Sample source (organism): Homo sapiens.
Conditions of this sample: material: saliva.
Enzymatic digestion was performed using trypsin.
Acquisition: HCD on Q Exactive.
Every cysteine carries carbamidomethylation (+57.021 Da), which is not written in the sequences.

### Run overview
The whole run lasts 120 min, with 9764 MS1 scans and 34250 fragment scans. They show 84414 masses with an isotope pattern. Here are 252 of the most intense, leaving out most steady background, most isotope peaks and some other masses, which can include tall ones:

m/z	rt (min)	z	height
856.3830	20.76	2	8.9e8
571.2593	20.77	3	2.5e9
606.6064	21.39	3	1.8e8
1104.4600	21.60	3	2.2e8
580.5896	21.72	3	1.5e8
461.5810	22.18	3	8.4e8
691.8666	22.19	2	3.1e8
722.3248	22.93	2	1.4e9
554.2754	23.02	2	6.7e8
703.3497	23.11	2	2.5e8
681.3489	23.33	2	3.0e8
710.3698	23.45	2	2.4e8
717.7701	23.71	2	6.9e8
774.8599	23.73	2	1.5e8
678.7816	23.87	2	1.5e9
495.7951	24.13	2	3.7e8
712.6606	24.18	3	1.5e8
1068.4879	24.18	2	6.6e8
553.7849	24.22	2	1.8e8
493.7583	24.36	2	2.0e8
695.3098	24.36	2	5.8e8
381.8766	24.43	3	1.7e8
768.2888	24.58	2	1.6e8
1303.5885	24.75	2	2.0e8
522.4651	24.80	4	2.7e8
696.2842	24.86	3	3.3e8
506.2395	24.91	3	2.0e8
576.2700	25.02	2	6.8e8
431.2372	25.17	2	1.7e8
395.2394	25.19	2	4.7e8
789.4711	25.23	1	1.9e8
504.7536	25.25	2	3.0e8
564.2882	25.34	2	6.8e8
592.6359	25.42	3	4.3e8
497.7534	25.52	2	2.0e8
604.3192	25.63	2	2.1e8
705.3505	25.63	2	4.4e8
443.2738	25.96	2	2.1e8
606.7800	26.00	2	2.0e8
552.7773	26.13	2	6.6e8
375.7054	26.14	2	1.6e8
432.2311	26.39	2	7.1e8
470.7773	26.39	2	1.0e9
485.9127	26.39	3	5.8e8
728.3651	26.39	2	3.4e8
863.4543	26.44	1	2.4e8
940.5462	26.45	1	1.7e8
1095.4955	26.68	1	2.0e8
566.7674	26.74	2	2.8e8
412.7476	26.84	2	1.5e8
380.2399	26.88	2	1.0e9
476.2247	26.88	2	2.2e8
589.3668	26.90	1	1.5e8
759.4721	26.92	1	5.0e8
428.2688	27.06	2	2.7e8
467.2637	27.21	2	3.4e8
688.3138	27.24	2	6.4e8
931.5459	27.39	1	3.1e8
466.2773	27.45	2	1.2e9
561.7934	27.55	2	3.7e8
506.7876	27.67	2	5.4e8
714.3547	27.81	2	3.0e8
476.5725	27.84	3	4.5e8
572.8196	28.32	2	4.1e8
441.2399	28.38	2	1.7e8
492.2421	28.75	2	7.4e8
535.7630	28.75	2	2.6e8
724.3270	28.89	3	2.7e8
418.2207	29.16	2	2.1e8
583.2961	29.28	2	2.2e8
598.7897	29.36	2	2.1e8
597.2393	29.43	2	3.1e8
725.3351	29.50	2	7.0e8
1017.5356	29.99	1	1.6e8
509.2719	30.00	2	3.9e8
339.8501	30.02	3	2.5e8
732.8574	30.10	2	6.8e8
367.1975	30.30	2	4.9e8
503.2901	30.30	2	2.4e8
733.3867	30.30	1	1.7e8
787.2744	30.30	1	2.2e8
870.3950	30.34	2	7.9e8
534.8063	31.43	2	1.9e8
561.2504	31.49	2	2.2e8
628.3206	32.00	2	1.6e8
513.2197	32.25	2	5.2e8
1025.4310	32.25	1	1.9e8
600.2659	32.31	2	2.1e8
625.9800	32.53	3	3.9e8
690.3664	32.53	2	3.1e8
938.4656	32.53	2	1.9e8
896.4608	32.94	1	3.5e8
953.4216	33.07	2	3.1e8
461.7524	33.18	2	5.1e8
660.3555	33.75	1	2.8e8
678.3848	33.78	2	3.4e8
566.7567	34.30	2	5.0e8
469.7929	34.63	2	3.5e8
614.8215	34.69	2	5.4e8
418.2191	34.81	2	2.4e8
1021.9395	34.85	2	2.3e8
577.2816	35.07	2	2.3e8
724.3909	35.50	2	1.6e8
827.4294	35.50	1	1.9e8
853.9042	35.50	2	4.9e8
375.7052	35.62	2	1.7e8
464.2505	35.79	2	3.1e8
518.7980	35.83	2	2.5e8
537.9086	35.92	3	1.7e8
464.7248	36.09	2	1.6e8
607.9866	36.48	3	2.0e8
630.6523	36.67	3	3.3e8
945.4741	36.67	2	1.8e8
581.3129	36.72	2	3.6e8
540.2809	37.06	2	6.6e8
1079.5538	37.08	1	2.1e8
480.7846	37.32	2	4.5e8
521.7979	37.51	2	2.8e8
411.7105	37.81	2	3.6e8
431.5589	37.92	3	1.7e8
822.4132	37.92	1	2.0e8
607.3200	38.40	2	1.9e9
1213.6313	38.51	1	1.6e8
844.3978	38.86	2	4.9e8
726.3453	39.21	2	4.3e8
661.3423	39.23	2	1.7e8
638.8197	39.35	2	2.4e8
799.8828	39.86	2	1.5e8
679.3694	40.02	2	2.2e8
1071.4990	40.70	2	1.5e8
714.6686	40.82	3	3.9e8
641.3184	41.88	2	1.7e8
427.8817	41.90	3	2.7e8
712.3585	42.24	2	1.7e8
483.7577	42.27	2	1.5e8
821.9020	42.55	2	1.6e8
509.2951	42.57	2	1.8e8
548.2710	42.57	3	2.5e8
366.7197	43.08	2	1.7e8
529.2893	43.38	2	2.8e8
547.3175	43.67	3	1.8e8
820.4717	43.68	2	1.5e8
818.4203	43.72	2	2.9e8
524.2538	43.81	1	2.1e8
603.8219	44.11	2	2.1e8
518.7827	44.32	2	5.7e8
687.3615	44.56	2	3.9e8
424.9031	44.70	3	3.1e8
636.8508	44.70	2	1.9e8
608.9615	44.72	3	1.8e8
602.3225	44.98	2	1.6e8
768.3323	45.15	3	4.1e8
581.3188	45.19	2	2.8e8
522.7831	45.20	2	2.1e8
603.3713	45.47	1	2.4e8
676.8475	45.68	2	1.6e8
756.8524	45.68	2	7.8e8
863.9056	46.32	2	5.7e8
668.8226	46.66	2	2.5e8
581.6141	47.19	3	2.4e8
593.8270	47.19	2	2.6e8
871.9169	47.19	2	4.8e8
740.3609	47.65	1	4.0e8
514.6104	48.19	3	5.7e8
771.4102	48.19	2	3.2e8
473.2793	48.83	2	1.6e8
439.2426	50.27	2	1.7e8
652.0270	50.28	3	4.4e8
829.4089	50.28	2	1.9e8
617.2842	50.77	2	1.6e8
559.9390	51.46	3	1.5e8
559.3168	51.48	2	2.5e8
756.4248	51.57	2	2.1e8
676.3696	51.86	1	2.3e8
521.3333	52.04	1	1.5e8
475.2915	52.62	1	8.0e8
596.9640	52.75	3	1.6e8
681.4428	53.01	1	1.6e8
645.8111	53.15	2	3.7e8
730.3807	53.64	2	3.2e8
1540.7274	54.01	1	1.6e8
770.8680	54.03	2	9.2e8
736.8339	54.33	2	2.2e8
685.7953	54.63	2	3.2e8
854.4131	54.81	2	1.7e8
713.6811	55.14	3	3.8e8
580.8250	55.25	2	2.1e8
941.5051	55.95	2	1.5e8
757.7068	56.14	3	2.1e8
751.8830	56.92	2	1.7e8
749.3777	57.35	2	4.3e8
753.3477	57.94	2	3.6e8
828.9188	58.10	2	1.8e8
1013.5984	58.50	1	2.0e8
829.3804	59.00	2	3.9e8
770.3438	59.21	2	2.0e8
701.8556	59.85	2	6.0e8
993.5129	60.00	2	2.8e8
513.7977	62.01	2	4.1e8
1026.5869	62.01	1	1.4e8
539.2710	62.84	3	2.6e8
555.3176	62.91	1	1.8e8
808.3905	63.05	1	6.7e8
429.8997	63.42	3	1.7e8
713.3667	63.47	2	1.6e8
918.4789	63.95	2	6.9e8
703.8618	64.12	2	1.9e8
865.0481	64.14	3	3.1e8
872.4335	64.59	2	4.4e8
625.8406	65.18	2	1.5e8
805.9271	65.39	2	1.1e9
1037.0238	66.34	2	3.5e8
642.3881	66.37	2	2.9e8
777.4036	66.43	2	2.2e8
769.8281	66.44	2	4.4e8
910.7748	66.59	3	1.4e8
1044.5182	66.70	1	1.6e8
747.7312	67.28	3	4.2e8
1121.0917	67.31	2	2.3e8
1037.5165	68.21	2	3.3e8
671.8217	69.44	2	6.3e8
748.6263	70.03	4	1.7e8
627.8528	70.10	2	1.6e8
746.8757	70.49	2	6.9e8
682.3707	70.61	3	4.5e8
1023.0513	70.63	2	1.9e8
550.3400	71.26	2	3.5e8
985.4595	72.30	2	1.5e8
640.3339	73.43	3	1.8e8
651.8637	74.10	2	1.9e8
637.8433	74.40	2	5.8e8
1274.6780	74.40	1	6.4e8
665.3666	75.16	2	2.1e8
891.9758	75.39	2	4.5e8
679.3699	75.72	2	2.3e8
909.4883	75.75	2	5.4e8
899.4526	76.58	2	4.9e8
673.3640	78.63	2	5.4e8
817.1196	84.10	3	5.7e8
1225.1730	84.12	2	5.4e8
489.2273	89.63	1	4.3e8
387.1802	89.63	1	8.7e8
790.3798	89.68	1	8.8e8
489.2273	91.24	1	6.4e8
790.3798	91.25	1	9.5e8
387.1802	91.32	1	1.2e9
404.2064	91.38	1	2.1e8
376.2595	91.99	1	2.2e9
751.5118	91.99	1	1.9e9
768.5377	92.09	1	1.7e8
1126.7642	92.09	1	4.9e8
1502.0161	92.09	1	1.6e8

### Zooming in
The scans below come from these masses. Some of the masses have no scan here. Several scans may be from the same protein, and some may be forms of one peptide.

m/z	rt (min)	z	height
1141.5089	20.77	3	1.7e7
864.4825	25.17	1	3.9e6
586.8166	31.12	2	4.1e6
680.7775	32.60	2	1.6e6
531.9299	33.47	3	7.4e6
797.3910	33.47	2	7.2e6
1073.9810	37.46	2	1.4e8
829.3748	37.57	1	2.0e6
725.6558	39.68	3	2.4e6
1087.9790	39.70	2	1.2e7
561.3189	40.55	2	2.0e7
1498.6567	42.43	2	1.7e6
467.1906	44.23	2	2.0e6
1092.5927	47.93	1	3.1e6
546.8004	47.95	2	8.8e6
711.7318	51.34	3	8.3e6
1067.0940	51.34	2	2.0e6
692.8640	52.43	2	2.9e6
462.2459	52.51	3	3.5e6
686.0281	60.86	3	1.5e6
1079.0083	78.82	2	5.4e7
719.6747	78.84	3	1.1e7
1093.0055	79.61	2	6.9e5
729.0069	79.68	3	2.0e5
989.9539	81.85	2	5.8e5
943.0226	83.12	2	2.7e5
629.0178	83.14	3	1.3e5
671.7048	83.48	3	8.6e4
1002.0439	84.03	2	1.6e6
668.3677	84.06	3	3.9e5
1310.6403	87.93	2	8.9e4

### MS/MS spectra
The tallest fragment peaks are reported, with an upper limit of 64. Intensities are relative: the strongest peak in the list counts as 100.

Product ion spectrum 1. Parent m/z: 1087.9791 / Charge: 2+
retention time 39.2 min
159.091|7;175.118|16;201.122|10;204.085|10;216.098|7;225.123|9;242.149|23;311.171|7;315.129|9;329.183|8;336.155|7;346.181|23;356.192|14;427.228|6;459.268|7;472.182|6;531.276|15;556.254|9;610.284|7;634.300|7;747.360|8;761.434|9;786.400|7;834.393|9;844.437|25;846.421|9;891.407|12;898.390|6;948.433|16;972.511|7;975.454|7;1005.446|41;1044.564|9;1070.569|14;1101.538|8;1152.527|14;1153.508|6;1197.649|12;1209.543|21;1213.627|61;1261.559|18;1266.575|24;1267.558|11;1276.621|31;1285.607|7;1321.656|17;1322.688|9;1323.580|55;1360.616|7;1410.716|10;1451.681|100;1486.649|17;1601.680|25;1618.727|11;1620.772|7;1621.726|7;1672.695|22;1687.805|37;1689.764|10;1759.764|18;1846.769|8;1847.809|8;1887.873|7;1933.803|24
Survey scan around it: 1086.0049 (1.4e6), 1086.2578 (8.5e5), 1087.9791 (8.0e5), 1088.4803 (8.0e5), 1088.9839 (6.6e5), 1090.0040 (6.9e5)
Peptide call: LQSSSAS(fo)YGGGFGGGSCQLGGGR, 90%
Peak identities: 1323.580 is y15, 1005.446 is y11, 1601.680 is y17, 1266.575 is y14, 1933.803 is y21, 242.149 is b2, 346.181 is y4, 1672.695 is y18, 1209.543 is y13, 1759.764 is y19, 1486.649 is y16, 948.433 is y10, 175.118 is y1, 1152.527 is y12, 356.192 is internal-QLGG, 891.407 is y9, 225.123 is b2-NH3, 834.393 is y8, 747.360 is y7, 329.183 is b3, 1846.769 is y20, 459.268 is y5, 216.098 is internal-QS, 311.171 is b3-H2O

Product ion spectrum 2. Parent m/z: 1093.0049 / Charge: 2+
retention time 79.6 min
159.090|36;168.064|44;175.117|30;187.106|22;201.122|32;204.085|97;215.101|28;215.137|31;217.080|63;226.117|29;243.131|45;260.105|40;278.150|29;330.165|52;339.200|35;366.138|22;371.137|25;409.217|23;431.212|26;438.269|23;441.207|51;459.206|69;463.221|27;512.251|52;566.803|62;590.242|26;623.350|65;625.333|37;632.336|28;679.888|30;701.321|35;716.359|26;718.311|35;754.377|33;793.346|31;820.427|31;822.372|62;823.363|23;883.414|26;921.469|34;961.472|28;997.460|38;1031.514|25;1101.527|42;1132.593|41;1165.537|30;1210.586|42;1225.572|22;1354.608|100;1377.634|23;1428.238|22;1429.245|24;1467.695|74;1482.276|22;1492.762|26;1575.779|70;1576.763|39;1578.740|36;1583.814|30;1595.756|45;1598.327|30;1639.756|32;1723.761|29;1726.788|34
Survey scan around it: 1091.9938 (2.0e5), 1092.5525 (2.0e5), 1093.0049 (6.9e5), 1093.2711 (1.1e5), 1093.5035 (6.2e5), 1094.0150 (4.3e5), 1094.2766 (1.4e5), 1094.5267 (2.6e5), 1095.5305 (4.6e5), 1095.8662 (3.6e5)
Peptide call: TDLEMQIES(fo)LNEELAYMK, 90%
Peak identities: 1354.608 is y11, 1467.695 is y12, 459.206 is b4, 217.080 is b2, 330.165 is b3, 512.251 is y4, 441.207 is y3, 1595.756 is y13, 997.460 is y8, 625.333 is y5, 1578.740 is y13-NH3, 718.311 is b6, 1726.788 is y14, 754.377 is y6, 278.150 is y2, 590.242 is b5, 431.212 is a4, 883.414 is y7, 1225.572 is y10

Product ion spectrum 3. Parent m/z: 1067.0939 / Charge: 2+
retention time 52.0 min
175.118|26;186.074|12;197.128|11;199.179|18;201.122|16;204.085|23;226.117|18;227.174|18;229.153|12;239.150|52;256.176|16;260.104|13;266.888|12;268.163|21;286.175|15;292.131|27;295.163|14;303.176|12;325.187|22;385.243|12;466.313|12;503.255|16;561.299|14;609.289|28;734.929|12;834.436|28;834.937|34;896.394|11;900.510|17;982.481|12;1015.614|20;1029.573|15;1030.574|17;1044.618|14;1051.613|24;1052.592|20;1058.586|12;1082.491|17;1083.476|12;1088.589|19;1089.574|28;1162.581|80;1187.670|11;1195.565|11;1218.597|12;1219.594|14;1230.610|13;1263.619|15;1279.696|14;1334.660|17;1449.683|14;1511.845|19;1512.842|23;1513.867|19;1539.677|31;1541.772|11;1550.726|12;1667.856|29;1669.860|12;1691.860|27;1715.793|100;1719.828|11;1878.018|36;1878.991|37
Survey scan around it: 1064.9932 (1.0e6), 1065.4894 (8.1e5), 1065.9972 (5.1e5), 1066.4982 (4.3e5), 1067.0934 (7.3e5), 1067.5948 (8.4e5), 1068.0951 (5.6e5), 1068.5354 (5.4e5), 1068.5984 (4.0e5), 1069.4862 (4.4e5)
Peptide call: VRPLPPAAIESPAVAAPAYSR, 85%; else something else, 15%
Peak identities: 239.150 is b2-NH3, 1878.018 is y19, 1667.856 is y17, 834.436 is y8, 1089.574 is y11, 175.118 is y1, 268.163 is internal-PAV, 256.176 is b2, 1219.594 is y12 isotope, 1044.618 is b10, 466.313 is b4, 1058.586 is parent-NH3++, 1218.597 is y12

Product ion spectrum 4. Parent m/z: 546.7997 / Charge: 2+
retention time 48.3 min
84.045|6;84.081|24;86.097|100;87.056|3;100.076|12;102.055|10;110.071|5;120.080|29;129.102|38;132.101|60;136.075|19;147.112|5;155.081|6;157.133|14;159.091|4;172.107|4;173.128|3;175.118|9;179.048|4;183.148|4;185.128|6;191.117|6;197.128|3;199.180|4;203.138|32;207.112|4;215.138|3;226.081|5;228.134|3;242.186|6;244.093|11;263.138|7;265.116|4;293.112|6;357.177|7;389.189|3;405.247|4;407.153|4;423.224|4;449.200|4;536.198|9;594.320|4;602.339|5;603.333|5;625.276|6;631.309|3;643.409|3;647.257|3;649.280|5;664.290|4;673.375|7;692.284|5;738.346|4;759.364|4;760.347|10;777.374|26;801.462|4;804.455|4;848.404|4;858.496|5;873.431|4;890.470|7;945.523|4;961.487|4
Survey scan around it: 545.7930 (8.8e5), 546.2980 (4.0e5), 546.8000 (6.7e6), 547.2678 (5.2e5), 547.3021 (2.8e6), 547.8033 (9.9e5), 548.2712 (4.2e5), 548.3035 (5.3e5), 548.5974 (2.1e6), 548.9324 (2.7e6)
Peptide call: LKYENELAL, 98%
Peak identities: 86.097 is immonium L/I, 132.101 is y1, 203.138 is y2, 777.374 is b6, 84.081 is immonium K-NH3, 136.075 is immonium Y, 244.093 is internal-EN, 760.347 is b6-NH3, 102.055 is immonium E, 536.198 is internal-YENE, 357.177 is internal-NEL, 890.470 is b7, 293.112 is internal-YE, 185.128 is y2-H2O, 242.186 is b2, 84.045 is immonium E-H2O, 226.081 is internal-EN-H2O, 759.364 is b6-H2O, 961.487 is b8, 407.153 is internal-YEN, 873.431 is b7-NH3, 405.247 is b3, 265.116 is internal-YE-CO, 389.189 is b6++, 87.056 is immonium N, 631.309 is b5-NH3

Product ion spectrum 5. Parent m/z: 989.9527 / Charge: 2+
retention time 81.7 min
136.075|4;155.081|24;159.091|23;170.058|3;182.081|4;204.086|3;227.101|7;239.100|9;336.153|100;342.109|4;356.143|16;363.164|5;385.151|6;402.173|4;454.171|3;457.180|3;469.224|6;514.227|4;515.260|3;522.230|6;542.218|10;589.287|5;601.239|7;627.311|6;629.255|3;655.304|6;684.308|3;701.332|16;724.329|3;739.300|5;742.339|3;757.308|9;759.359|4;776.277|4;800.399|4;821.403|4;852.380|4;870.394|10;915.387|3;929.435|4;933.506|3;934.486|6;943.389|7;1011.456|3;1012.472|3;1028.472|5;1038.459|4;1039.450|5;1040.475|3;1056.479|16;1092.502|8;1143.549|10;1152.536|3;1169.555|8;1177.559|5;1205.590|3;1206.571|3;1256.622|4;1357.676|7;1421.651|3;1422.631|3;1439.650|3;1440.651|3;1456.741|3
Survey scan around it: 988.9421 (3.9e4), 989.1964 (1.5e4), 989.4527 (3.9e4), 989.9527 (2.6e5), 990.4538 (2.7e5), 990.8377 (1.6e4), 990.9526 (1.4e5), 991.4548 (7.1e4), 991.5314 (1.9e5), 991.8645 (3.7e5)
Peptide call: LPEEWSQWLGGSSWPGY, 99%
Peak identities: 336.153 is y3, 155.081 is internal-PG, 159.091 is immonium W, 1056.479 is b8, 356.143 is internal-PEE, 870.394 is b7, 542.218 is internal-PEEW, 239.100 is y2, 757.308 is internal-PEEWSQ, 1169.555 is b9, 227.101 is internal-PE, 469.224 is b4, 522.230 is y4, 627.311 is a5, 655.304 is b5, 1028.472 is a8, 1039.450 is b8-NH3, 136.075 is immonium Y, 182.081 is y1, 402.173 is internal-WSQ, 852.380 is b7-H2O, 1038.459 is b8-H2O, 742.339 is b6, 1440.651 is b13-NH3, 724.329 is b6-H2O, 515.260 is internal-SQWL, 629.255 is internal-PEEWS, 1439.650 is b13-H2O, 1152.536 is b9-NH3

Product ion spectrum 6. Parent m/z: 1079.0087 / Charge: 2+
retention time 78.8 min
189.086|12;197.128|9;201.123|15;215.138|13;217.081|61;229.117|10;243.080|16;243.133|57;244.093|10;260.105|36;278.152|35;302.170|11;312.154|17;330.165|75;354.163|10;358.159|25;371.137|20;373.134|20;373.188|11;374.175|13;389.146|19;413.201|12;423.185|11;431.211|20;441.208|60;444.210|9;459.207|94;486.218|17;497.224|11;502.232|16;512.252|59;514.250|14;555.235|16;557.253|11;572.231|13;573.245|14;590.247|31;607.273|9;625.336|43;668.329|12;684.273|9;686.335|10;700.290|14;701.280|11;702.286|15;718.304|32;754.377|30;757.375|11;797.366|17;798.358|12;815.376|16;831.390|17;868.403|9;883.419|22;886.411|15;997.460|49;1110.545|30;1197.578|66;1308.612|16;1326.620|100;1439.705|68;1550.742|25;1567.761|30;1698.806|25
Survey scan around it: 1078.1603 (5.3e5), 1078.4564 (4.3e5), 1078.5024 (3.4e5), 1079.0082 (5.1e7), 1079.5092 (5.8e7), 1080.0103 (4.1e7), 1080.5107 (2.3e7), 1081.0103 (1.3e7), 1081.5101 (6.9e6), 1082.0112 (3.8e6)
Relative to scan 2, this peptide measures about 27.99 Da lighter. Shared peaks include that scan's b5, b6, y2, y4, y5, y6, y7 and y8. Moved by the same mass: scan 2's y10 to 1197.578, y11 to 1326.620, y12 to 1439.705, y13 to 1567.761, y14 to 1698.806.
Peptide call: TDLEMQIESLNEELAYMK, 99%
Peak identities: 1326.620 is y11, 459.207 is b4, 330.165 is b3, 1439.705 is y12, 1197.578 is y10, 217.081 is b2, 512.252 is y4, 243.133 is internal-LE, 997.460 is y8, 625.336 is y5, 260.105 is internal-MQ, 278.152 is y2, 718.304 is b6, 590.247 is b5, 1567.761 is y13, 1110.545 is y9, 754.377 is y6, 358.159 is internal-DLE, 1550.742 is y13-NH3, 1698.806 is y14, 883.419 is y7, 371.137 is internal-EMQ-H2O, 431.211 is a4, 373.134 is internal-NEE, 389.146 is internal-EMQ, 486.218 is internal-LNEE, 831.390 is b7, 312.154 is b3-H2O, 502.232 is internal-LEMQ, 1308.612 is y11-H2O, 201.123 is internal-SL, 700.290 is b6-H2O, 215.138 is internal-LE-CO, 374.175 is internal-LEM, 572.231 is b5-H2O, 189.086 is a2, 373.188 is internal-MQI, 302.170 is a3, 701.280 is b6-NH3, 244.093 is internal-NE, 229.117 is internal-DL, 444.210 is internal-ESLN

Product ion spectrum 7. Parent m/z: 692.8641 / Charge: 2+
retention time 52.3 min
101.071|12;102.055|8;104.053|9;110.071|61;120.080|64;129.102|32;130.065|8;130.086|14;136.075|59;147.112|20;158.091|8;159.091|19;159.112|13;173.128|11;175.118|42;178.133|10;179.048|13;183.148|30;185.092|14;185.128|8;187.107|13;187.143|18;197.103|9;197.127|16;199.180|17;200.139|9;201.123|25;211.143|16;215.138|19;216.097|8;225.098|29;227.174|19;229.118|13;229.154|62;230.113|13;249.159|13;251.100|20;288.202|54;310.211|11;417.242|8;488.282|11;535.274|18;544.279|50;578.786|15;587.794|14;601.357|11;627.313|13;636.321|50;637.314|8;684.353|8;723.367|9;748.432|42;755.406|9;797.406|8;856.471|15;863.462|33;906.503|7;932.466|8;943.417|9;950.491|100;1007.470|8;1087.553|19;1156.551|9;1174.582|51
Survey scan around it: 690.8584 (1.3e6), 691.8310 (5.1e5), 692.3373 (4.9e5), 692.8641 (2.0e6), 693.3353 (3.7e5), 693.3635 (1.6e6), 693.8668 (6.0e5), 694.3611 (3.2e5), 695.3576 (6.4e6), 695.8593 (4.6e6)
Peptide call: LPSHSDFLAELR, 99%
Peak identities: 950.491 is y8, 120.080 is immonium F, 110.071 is immonium H, 288.202 is y2, 1174.582 is y10, 636.321 is y11++, 544.279 is y9++, 175.118 is y1, 748.432 is y6, 863.462 is y7, 183.148 is a2, 225.098 is internal-SH, 1087.553 is y9, 535.274 is y9-H2O++, 211.143 is b2, 578.786 is y10-H2O++, 185.092 is internal-PS, 587.794 is y10++, 627.313 is y11-H2O++, 488.282 is y4, 197.103 is internal-SH-CO, 185.128 is internal-LA, 684.353 is parent-NH3++, 158.091 is y1-NH3, 102.055 is immonium E, 417.242 is y3

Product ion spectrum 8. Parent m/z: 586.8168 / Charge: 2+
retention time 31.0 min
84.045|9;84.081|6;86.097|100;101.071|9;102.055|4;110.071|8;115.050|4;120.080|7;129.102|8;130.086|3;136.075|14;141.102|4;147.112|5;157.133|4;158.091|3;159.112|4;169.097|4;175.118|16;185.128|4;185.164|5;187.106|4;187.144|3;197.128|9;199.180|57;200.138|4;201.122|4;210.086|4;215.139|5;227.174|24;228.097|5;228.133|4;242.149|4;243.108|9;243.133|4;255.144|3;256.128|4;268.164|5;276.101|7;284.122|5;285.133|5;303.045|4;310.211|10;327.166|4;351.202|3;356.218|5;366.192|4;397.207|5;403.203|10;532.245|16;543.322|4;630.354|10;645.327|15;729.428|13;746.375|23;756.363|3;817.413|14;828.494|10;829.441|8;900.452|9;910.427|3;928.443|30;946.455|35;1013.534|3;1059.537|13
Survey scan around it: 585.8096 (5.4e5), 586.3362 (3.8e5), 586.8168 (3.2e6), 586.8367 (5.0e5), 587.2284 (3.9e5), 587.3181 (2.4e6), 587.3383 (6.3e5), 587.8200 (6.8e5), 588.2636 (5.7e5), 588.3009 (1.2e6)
Peptide call: ILT(fo)ATIENNR, 90%
Peak identities: 86.097 is immonium L/I, 199.180 is a2, 946.455 is y8, 928.443 is y8-H2O, 227.174 is b2, 746.375 is y6, 175.118 is y1, 532.245 is y4, 645.327 is y5, 817.413 is y7, 1059.537 is y9, 403.203 is y3, 197.128 is internal-TI-H2O, 84.045 is immonium E-H2O, 356.218 is b3, 215.139 is internal-TI, 243.133 is internal-LT(fo), 102.055 is immonium E, 158.091 is y1-NH3, 187.144 is internal-TI-CO

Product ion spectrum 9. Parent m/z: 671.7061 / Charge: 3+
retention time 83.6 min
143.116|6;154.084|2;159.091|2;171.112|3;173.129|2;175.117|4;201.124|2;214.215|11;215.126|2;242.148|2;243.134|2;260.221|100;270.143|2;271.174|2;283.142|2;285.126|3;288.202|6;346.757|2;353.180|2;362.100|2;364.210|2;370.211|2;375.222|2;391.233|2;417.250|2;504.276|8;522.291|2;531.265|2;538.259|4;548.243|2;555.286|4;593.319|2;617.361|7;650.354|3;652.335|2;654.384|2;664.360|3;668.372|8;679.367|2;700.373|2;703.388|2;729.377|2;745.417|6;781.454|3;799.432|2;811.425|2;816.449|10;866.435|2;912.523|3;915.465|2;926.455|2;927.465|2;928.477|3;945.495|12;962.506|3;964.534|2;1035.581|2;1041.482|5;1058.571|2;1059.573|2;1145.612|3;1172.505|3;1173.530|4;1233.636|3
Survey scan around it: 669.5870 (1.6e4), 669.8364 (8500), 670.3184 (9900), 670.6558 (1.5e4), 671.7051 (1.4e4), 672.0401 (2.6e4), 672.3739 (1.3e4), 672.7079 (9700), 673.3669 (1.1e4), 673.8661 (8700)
Peptide call: QQIQGLISSIEAQLSELR, 98%
Peak identities: 945.495 is y8, 816.449 is y7, 504.276 is y4, 668.372 is b6, 617.361 is y5, 288.202 is y2, 745.417 is y6, 538.259 is b5-NH3, 175.117 is y1, 555.286 is b5, 650.354 is b6-H2O, 928.477 is y8-NH3, 1145.612 is y10, 781.454 is b7, 664.360 is y12-H2O++, 1059.573 is y9 isotope, 1058.571 is y9, 799.432 is y7-NH3, 417.250 is y3, 353.180 is b3-NH3, 364.210 is y6-H2O++, 370.211 is b3, 271.174 is y2-NH3

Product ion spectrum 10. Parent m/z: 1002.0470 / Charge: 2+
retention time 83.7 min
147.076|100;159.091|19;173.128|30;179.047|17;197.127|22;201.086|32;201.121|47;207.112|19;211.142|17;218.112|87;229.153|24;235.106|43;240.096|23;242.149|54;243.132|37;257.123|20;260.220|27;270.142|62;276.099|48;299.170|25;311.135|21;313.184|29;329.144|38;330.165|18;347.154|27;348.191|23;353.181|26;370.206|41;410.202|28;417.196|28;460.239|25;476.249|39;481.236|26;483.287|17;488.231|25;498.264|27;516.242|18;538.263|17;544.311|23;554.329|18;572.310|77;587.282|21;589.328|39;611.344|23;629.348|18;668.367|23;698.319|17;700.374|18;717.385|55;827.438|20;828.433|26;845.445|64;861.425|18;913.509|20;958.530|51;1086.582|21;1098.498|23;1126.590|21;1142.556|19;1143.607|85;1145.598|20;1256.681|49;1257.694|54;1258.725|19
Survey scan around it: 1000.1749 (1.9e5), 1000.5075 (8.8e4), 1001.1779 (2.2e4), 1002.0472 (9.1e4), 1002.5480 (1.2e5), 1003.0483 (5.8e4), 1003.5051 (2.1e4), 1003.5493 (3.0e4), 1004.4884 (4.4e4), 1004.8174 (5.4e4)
Peptide call: YALQLQQIQGLISSIEAQ, 99%
Peak identities: 147.076 is y1, 218.112 is y2, 1143.607 is b10, 572.310 is b5-NH3, 845.445 is b7, 717.385 is b6, 242.149 is internal-LQ, 1257.694 is b11 isotope, 958.530 is b8, 1256.681 is b11, 201.121 is internal-IS, 235.106 is b2, 370.206 is internal-QLQ, 476.249 is b4, 589.328 is b5, 329.144 is y3-H2O, 243.132 is internal-IE, 201.086 is y2-NH3, 173.128 is internal-IS-CO, 313.184 is internal-ALQ, 417.196 is internal-SSIE, 498.264 is internal-QLQQ, 347.154 is y3, 828.433 is b7-NH3, 460.239 is y4, 299.170 is internal-IQG, 348.191 is b3, 1086.582 is b9, 1126.590 is b10-NH3, 257.123 is internal-QQ, 827.438 is b7-H2O, 207.112 is a2, 330.165 is internal-SIE, 483.287 is internal-LQLQ

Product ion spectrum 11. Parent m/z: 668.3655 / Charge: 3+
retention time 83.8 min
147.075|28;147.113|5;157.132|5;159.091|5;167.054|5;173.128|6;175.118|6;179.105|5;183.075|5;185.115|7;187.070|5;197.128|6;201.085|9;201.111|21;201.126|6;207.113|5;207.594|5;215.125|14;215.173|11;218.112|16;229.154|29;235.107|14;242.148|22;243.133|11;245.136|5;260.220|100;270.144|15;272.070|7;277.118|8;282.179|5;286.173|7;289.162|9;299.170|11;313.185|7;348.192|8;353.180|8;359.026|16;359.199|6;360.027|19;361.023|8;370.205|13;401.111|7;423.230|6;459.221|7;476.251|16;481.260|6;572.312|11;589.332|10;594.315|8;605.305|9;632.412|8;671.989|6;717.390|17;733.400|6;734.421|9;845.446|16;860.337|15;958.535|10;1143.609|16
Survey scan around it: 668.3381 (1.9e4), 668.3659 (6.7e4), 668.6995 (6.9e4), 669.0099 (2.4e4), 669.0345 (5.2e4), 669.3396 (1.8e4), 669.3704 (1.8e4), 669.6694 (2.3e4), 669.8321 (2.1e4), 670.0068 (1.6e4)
Same neutral mass as scan 10, at another charge and at about the same time. The peaks in common include scan 10's b4, b5, b6, b7, b8, b10, y1 and y2.
Peptide call: YALQLQQIQGLISSIEAQ, 99%
Peak identities: 147.075 is y1, 717.390 is b6, 476.251 is b4, 1143.609 is b10, 845.446 is b7, 218.112 is y2, 235.107 is b2, 370.205 is internal-QLQ, 299.170 is internal-IQG, 572.312 is b5-NH3, 589.332 is b5, 958.535 is b8, 201.085 is y2-NH3, 348.192 is b3, 313.185 is internal-ALQ, 459.221 is b4-NH3, 207.113 is a2

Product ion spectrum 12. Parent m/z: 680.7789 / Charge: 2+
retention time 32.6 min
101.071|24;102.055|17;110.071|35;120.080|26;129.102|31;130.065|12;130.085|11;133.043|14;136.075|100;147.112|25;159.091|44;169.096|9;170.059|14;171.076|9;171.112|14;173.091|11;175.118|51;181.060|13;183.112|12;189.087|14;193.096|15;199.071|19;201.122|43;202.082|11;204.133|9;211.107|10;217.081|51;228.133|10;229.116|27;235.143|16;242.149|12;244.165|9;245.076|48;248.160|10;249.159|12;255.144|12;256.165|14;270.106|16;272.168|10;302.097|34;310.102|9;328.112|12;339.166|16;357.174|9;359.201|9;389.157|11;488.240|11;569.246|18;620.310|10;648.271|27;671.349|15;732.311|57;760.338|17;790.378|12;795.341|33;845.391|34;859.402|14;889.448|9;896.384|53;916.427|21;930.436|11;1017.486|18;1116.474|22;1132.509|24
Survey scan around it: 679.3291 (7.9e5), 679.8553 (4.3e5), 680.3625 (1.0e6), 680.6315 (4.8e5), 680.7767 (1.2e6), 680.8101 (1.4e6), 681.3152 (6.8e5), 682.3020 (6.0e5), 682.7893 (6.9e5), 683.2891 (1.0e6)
Peptide call: DEGYTFCESPR, 99%
Peak identities: 136.075 is immonium Y, 896.384 is y7, 217.081 is a2, 175.118 is y1, 245.076 is b2, 302.097 is b3, 795.341 is y6, 648.271 is y5, 120.080 is immonium F, 1116.474 is y9, 102.055 is immonium E, 133.043 is immonium C(cam), 255.144 is y2-NH3, 488.240 is y4, 272.168 is y2, 359.201 is y3

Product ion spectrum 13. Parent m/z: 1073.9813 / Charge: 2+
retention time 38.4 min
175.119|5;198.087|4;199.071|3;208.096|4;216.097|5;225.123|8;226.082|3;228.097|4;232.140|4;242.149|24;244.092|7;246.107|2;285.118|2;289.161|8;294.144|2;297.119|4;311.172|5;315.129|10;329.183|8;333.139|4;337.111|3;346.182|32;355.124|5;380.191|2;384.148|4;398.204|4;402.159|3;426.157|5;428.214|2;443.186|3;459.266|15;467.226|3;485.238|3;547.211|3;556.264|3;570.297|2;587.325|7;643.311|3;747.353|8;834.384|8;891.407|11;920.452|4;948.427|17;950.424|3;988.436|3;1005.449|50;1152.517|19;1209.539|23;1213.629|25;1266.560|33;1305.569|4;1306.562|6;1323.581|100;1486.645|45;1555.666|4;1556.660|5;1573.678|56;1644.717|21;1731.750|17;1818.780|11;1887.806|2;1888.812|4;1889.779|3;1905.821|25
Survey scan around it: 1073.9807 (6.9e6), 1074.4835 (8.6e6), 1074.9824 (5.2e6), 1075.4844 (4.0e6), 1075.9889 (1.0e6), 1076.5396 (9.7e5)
Against scan 1, this peptide measures about 28.00 Da lighter. Recurring here: that scan's y9, y10, y11, y12, y13, y14, y15 and y16. Moved by the same mass: that scan's y17 to 1573.678, y18 to 1644.717, y19 to 1731.750, y20 to 1818.780, y21 to 1905.821.
Peptide call: LQSSSASYGGGFGGGSCQLGGGR, 99%
Peak identities: 1323.581 is y15, 1573.678 is y17, 1005.449 is y11, 1486.645 is y16, 1266.560 is y14, 346.182 is y4, 1905.821 is y21, 242.149 is b2, 1209.539 is y13, 1644.717 is y18, 1152.517 is y12, 1731.750 is y19, 948.427 is y10, 459.266 is y5, 891.407 is y9, 1818.780 is y20, 747.353 is y7, 834.384 is y8, 329.183 is b3, 225.123 is b2-NH3, 289.161 is y3, 587.325 is y6, 1306.562 is y15-NH3, 311.172 is b3-H2O, 1556.660 is y17-NH3, 216.097 is internal-QS, 175.119 is y1, 228.097 is internal-SSA-H2O, 1305.569 is y15-H2O, 398.204 is b4-H2O, 232.140 is y2, 198.087 is internal-QS-H2O, 1888.812 is y21-H2O isotope, 333.139 is internal-SSSA, 1555.666 is y17-H2O, 485.238 is b5-H2O, 246.107 is internal-SSA, 1887.806 is y21-H2O, 570.297 is y6-NH3

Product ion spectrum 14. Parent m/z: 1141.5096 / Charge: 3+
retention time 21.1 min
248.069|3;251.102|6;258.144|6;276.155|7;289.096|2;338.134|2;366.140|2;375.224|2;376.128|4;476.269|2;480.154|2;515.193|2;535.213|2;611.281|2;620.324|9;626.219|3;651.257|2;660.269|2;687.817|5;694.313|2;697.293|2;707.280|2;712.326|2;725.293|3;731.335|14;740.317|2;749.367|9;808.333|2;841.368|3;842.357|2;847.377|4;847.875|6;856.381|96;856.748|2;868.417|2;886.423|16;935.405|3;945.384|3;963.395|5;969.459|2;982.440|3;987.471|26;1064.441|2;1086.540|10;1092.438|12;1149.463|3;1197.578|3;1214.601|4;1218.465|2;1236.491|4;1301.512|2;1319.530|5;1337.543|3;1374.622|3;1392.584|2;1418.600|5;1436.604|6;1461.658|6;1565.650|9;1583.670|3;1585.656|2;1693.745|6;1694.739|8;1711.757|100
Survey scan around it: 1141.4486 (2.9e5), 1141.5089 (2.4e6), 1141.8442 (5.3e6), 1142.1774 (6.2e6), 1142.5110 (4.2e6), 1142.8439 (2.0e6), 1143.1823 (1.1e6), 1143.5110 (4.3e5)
Peptide call: SYRPGAVVPSDKN(deam)CQSCLCTERGVECTYK, 20%; else SYRPGAVVPSDKNCQ(deam)SCLCTERGVECTYK, 5%; else something else, 75%
Peak identities (top candidate): 1711.757 is parent++, 856.381 is y7, 620.324 is b12-H2O++, 251.102 is b2, 376.128 is internal-CQS

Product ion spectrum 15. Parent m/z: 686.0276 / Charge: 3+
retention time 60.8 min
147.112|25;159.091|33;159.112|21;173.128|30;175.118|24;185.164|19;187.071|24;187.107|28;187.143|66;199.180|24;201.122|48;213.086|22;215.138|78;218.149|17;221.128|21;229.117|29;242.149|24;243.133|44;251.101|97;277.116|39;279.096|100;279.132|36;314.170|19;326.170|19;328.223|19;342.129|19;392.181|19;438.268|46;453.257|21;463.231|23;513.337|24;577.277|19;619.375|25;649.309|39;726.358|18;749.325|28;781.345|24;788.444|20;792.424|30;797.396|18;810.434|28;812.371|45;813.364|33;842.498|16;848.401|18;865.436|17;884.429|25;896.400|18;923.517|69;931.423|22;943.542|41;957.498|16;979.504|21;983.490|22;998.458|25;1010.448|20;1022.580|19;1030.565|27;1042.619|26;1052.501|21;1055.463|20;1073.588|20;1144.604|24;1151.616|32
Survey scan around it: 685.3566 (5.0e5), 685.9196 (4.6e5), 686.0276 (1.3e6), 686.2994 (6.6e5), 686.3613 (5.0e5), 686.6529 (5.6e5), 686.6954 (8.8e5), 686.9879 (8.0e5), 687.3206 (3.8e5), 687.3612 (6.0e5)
Peptide call: no confident match

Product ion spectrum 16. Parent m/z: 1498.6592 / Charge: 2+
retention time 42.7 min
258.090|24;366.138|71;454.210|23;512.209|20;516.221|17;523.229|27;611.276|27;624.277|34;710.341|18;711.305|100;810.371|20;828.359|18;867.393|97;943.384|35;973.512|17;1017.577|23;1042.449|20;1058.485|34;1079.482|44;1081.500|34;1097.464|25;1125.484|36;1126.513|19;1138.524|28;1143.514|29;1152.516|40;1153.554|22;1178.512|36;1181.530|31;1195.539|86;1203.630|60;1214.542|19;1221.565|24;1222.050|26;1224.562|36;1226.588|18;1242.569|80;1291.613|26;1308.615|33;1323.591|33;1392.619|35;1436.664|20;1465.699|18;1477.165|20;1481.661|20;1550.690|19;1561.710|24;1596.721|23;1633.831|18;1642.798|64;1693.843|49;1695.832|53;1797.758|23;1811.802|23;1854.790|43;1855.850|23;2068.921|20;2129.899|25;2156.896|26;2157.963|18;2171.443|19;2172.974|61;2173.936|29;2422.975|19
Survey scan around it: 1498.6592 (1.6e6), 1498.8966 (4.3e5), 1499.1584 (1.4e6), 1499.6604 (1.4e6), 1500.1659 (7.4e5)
Peptide call: LQSSSASYGGGFGGGSCQLGGGR(cit)GVSTCSTR, 40%; else something else, 60%
Peak identities: 711.305 is y6, 867.393 is y8, 1195.539 is y12, 2172.974 is y23, 1854.790 is y19, 1178.512 is y12-NH3, 1125.484 is b12-NH3, 1058.485 is y22++, 1081.500 is y10, 624.277 is y5, 1308.615 is y13, 1181.530 is b13-H2O, 1143.514 is b25++, 1138.524 is y11, 523.229 is y4, 1291.613 is y13-NH3, 2129.899 is b23, 1596.721 is y15, 1797.758 is y18, 1436.664 is y14, 810.371 is y7

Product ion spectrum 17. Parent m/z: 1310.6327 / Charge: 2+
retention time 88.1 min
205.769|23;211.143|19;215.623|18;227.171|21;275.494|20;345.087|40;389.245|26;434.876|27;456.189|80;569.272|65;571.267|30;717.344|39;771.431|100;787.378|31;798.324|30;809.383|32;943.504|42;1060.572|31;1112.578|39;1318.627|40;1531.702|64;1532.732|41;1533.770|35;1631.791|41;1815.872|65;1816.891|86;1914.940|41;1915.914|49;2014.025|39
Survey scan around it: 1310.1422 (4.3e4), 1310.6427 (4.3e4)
Peptide call: EFSNQVVGQVN(deam)VEMDATPGIDLTR, 75%; else EFSN(deam)QVVGQVNVEMDATPGIDLTR, 5%; else something else, 20%
Peak identities (top candidate): 771.431 is y7, 1816.891 is y17, 1915.914 is y18, 943.504 is y9, 1631.791 is y15, 1532.732 is y14, 1318.627 is y12, 787.378 is b7-NH3, 389.245 is y3

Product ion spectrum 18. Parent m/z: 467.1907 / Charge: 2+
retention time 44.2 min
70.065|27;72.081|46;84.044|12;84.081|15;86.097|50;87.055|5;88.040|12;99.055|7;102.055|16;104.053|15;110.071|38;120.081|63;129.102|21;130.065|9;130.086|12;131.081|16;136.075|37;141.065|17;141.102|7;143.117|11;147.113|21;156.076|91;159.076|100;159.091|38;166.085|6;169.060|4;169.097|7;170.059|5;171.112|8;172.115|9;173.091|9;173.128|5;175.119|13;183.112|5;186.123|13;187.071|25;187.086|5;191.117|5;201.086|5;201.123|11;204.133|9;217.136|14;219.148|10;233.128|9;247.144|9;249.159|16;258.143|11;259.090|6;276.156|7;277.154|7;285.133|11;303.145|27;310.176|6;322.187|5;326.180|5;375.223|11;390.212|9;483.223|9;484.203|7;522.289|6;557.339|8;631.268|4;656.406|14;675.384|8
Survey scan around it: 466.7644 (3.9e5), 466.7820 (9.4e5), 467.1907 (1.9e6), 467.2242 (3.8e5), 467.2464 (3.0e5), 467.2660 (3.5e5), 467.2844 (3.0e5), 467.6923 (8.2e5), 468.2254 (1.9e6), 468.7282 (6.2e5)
Peptide call: DAEEWFH, 70%; else something else, 30%
Peak identities: 159.076 is a2, 156.076 is y1, 120.081 is immonium F, 159.091 is immonium W, 110.071 is immonium H, 303.145 is y2, 187.071 is b2, 102.055 is immonium E, 88.040 is a1, 84.044 is immonium E-H2O, 285.133 is y2-H2O, 169.060 is b2-H2O

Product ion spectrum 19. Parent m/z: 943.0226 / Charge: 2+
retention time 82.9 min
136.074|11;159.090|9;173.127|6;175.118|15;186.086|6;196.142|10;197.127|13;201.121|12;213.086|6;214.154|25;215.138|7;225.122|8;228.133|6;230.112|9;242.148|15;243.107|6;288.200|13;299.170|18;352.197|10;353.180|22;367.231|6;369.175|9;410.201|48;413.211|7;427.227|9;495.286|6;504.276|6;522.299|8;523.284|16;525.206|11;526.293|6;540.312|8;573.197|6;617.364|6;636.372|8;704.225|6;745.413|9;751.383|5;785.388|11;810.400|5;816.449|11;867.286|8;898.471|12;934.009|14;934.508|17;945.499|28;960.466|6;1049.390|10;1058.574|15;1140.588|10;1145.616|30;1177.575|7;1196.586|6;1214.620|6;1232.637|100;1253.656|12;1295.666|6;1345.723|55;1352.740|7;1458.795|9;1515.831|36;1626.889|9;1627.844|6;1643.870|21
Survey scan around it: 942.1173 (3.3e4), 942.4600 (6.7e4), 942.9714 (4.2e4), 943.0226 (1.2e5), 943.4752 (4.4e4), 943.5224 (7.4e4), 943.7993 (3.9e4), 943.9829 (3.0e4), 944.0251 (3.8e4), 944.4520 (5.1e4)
Compared with scan 9, this peptide measures about 128.07 Da lighter. Recurring here: that scan's y2, y4, y5, y6, y7, y8, y9 and y10. Shifted by that mass: scan 9's b3 to 242.148 (b2 here), b5 to 427.227 (b4 here), b6 to 540.312 (b5 here).
Peptide call: QIQGLISSIEAQLSELR, 99%
Peak identities: 1232.637 is y11, 1345.723 is y12, 410.201 is b4-NH3, 1515.831 is y14, 1145.616 is y10, 945.499 is y8, 214.154 is a2, 353.180 is b3-NH3, 1643.870 is y15, 299.170 is internal-IQG, 934.508 is parent-NH3++, 523.284 is b5-NH3, 242.148 is b2, 175.118 is y1, 1058.574 is y9, 934.009 is parent-H2O++, 288.200 is y2, 201.121 is internal-IS, 816.449 is y7, 352.197 is b3-H2O, 427.227 is b4, 745.413 is y6, 1458.795 is y13, 540.312 is b5, 225.122 is b2-NH3, 522.299 is b5-H2O, 636.372 is b6-NH3, 1214.620 is y11-H2O, 504.276 is y4, 173.127 is internal-IS-CO, 186.086 is internal-QG, 617.364 is y5

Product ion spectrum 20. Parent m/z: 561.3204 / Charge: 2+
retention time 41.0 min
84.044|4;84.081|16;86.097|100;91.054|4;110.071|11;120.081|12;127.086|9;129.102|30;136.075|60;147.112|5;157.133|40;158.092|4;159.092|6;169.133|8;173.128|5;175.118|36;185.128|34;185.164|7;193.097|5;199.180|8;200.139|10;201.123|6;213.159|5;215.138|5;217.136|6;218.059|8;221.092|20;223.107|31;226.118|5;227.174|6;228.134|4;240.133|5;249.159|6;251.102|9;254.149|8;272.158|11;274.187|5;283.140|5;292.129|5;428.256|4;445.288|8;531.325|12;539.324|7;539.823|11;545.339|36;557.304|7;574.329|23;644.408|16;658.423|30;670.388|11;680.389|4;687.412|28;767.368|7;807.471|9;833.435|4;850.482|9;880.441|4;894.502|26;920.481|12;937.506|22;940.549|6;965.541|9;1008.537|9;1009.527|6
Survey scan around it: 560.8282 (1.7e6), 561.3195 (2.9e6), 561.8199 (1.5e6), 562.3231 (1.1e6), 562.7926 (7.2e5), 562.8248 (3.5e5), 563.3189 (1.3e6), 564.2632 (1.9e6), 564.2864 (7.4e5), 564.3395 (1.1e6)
Peptide call: LASYLEK(carb)VR, 90%
Peak identities: 86.097 is immonium L/I, 136.075 is immonium Y, 157.133 is a2, 175.118 is y1, 185.128 is b2, 223.107 is internal-SY-CO, 687.412 is y5, 574.329 is y4, 937.506 is y7, 920.481 is y7-NH3, 670.388 is y5-NH3, 272.158 is b3, 251.102 is internal-SY, 1008.537 is y8, 850.482 is y6, 445.288 is y3, 254.149 is b3-H2O, 557.304 is y4-NH3, 274.187 is y2, 158.092 is y1-NH3, 84.044 is immonium E-H2O, 428.256 is y3-NH3

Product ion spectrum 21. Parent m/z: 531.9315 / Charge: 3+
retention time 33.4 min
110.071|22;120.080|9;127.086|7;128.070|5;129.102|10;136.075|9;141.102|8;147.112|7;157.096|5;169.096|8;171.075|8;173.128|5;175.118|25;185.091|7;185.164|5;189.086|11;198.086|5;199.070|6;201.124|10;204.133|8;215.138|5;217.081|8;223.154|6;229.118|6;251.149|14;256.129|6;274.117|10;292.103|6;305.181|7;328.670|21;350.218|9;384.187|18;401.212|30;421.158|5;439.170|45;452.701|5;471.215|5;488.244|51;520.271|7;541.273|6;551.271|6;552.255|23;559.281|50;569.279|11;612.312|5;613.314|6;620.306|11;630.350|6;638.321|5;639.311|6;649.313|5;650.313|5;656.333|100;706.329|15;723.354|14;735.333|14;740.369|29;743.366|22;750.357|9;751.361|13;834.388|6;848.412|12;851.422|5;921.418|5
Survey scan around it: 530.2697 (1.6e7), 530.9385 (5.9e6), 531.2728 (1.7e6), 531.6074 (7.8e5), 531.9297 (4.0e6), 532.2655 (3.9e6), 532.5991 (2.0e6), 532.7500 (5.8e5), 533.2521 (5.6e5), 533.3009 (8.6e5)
Peptide call: DWHLK(carb)QSPASPER, 90%
Peak identities: 656.333 is y6, 488.244 is y4, 559.281 is y5, 439.170 is b3, 401.212 is y3, 175.118 is y1, 552.255 is b4, 110.071 is immonium H, 743.366 is y7, 328.670 is y6++, 384.187 is y3-NH3, 706.329 is b5-NH3, 251.149 is internal-HL, 723.354 is b5, 274.117 is a2, 169.096 is internal-PA, 141.102 is internal-PA-CO, 185.091 is internal-SP, 223.154 is internal-HL-CO, 834.388 is b6-NH3, 541.273 is y5-H2O, 256.129 is internal-SPA, 639.311 is y6-NH3, 471.215 is y4-NH3, 921.418 is b7-NH3, 157.096 is internal-SP-CO, 421.158 is b3-H2O, 638.321 is y6-H2O

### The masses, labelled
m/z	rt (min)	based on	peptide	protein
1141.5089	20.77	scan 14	SYRPGAVVPSDKN(deam)CQSCLCTERGVECTYK (only a guess)	MUC5AC, if the peptide is right
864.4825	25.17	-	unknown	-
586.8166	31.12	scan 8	ILT(fo)ATIENNR	KRT13 (or a close relative), a contaminant
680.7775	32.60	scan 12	DEGYTFCESPR	MUC5AC
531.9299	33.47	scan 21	DWHLK(carb)QSPASPER	KRT13 (or a close relative), a contaminant
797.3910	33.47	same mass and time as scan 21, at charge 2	DWHLK(carb)QSPASPER	KRT13 (or a close relative), a contaminant
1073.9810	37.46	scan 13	LQSSSASYGGGFGGGSCQLGGGR	KRT13 (or a close relative), a contaminant
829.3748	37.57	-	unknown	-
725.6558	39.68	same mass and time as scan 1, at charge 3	LQSSSAS(fo)YGGGFGGGSCQLGGGR	KRT13 (or a close relative), a contaminant
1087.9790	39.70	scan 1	LQSSSAS(fo)YGGGFGGGSCQLGGGR	KRT13 (or a close relative), a contaminant
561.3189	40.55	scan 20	LASYLEK(carb)VR	KRT13 (or a close relative), a contaminant
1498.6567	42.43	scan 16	LQSSSASYGGGFGGGSCQLGGGR(cit)GVSTCSTR (only a guess)	KRT13 (or a close relative), a contaminant, if the peptide is right
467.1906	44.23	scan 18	DAEEWFH (uncertain)	KRT13 (or a close relative), a contaminant, if the peptide is right
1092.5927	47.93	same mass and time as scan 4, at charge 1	LKYENELAL	KRT13 (or a close relative), a contaminant
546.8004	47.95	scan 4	LKYENELAL	KRT13 (or a close relative), a contaminant
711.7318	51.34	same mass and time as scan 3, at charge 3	VRPLPPAAIESPAVAAPAYSR	HSPB1
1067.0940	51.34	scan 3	VRPLPPAAIESPAVAAPAYSR	HSPB1
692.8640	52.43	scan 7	LPSHSDFLAELR	ITGAM
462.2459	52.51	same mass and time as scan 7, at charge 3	LPSHSDFLAELR	ITGAM
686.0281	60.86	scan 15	unknown	-
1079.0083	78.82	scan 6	TDLEMQIESLNEELAYMK	KRT13 (or a close relative), a contaminant
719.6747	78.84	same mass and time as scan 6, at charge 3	TDLEMQIESLNEELAYMK	KRT13 (or a close relative), a contaminant
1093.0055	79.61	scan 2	TDLEMQIES(fo)LNEELAYMK	KRT13 (or a close relative), a contaminant
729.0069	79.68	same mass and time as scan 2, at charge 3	TDLEMQIES(fo)LNEELAYMK	KRT13 (or a close relative), a contaminant
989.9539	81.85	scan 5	LPEEWSQWLGGSSWPGY	HSPB1
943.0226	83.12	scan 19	QIQGLISSIEAQLSELR	KRT13 (or a close relative), a contaminant
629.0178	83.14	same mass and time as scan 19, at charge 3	QIQGLISSIEAQLSELR	KRT13 (or a close relative), a contaminant
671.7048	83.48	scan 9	QQIQGLISSIEAQLSELR	KRT13 (or a close relative), a contaminant
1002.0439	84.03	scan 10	YALQLQQIQGLISSIEAQ	KRT13 (or a close relative), a contaminant
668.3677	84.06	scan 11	YALQLQQIQGLISSIEAQ	KRT13 (or a close relative), a contaminant
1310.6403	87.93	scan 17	EFSNQVVGQVN(deam)VEMDATPGIDLTR (site uncertain)	KRT13 (or a close relative), a contaminant

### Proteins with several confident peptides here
- Scans 1, 2, 4, 6, 8, 9, 10, 11, 13, 17, 19, 20 and 21: 10 peptides of Keratin, type I cytoskeletal 13 (KRT13, P13646), a common contaminant. These scans cover residues 5-27, 115-123, 138-150, 166-175, 192-200, 223-240, 249-272 and 356-378 of its 458 residues. 3 of the peptides could also come from a close relative. Scans 16 and 18 may belong here too.
- Scans 3 and 5: 2 peptides of Heat shock protein beta-1 (HSPB1, P04792). These scans cover residues 38-75 of its 205 residues.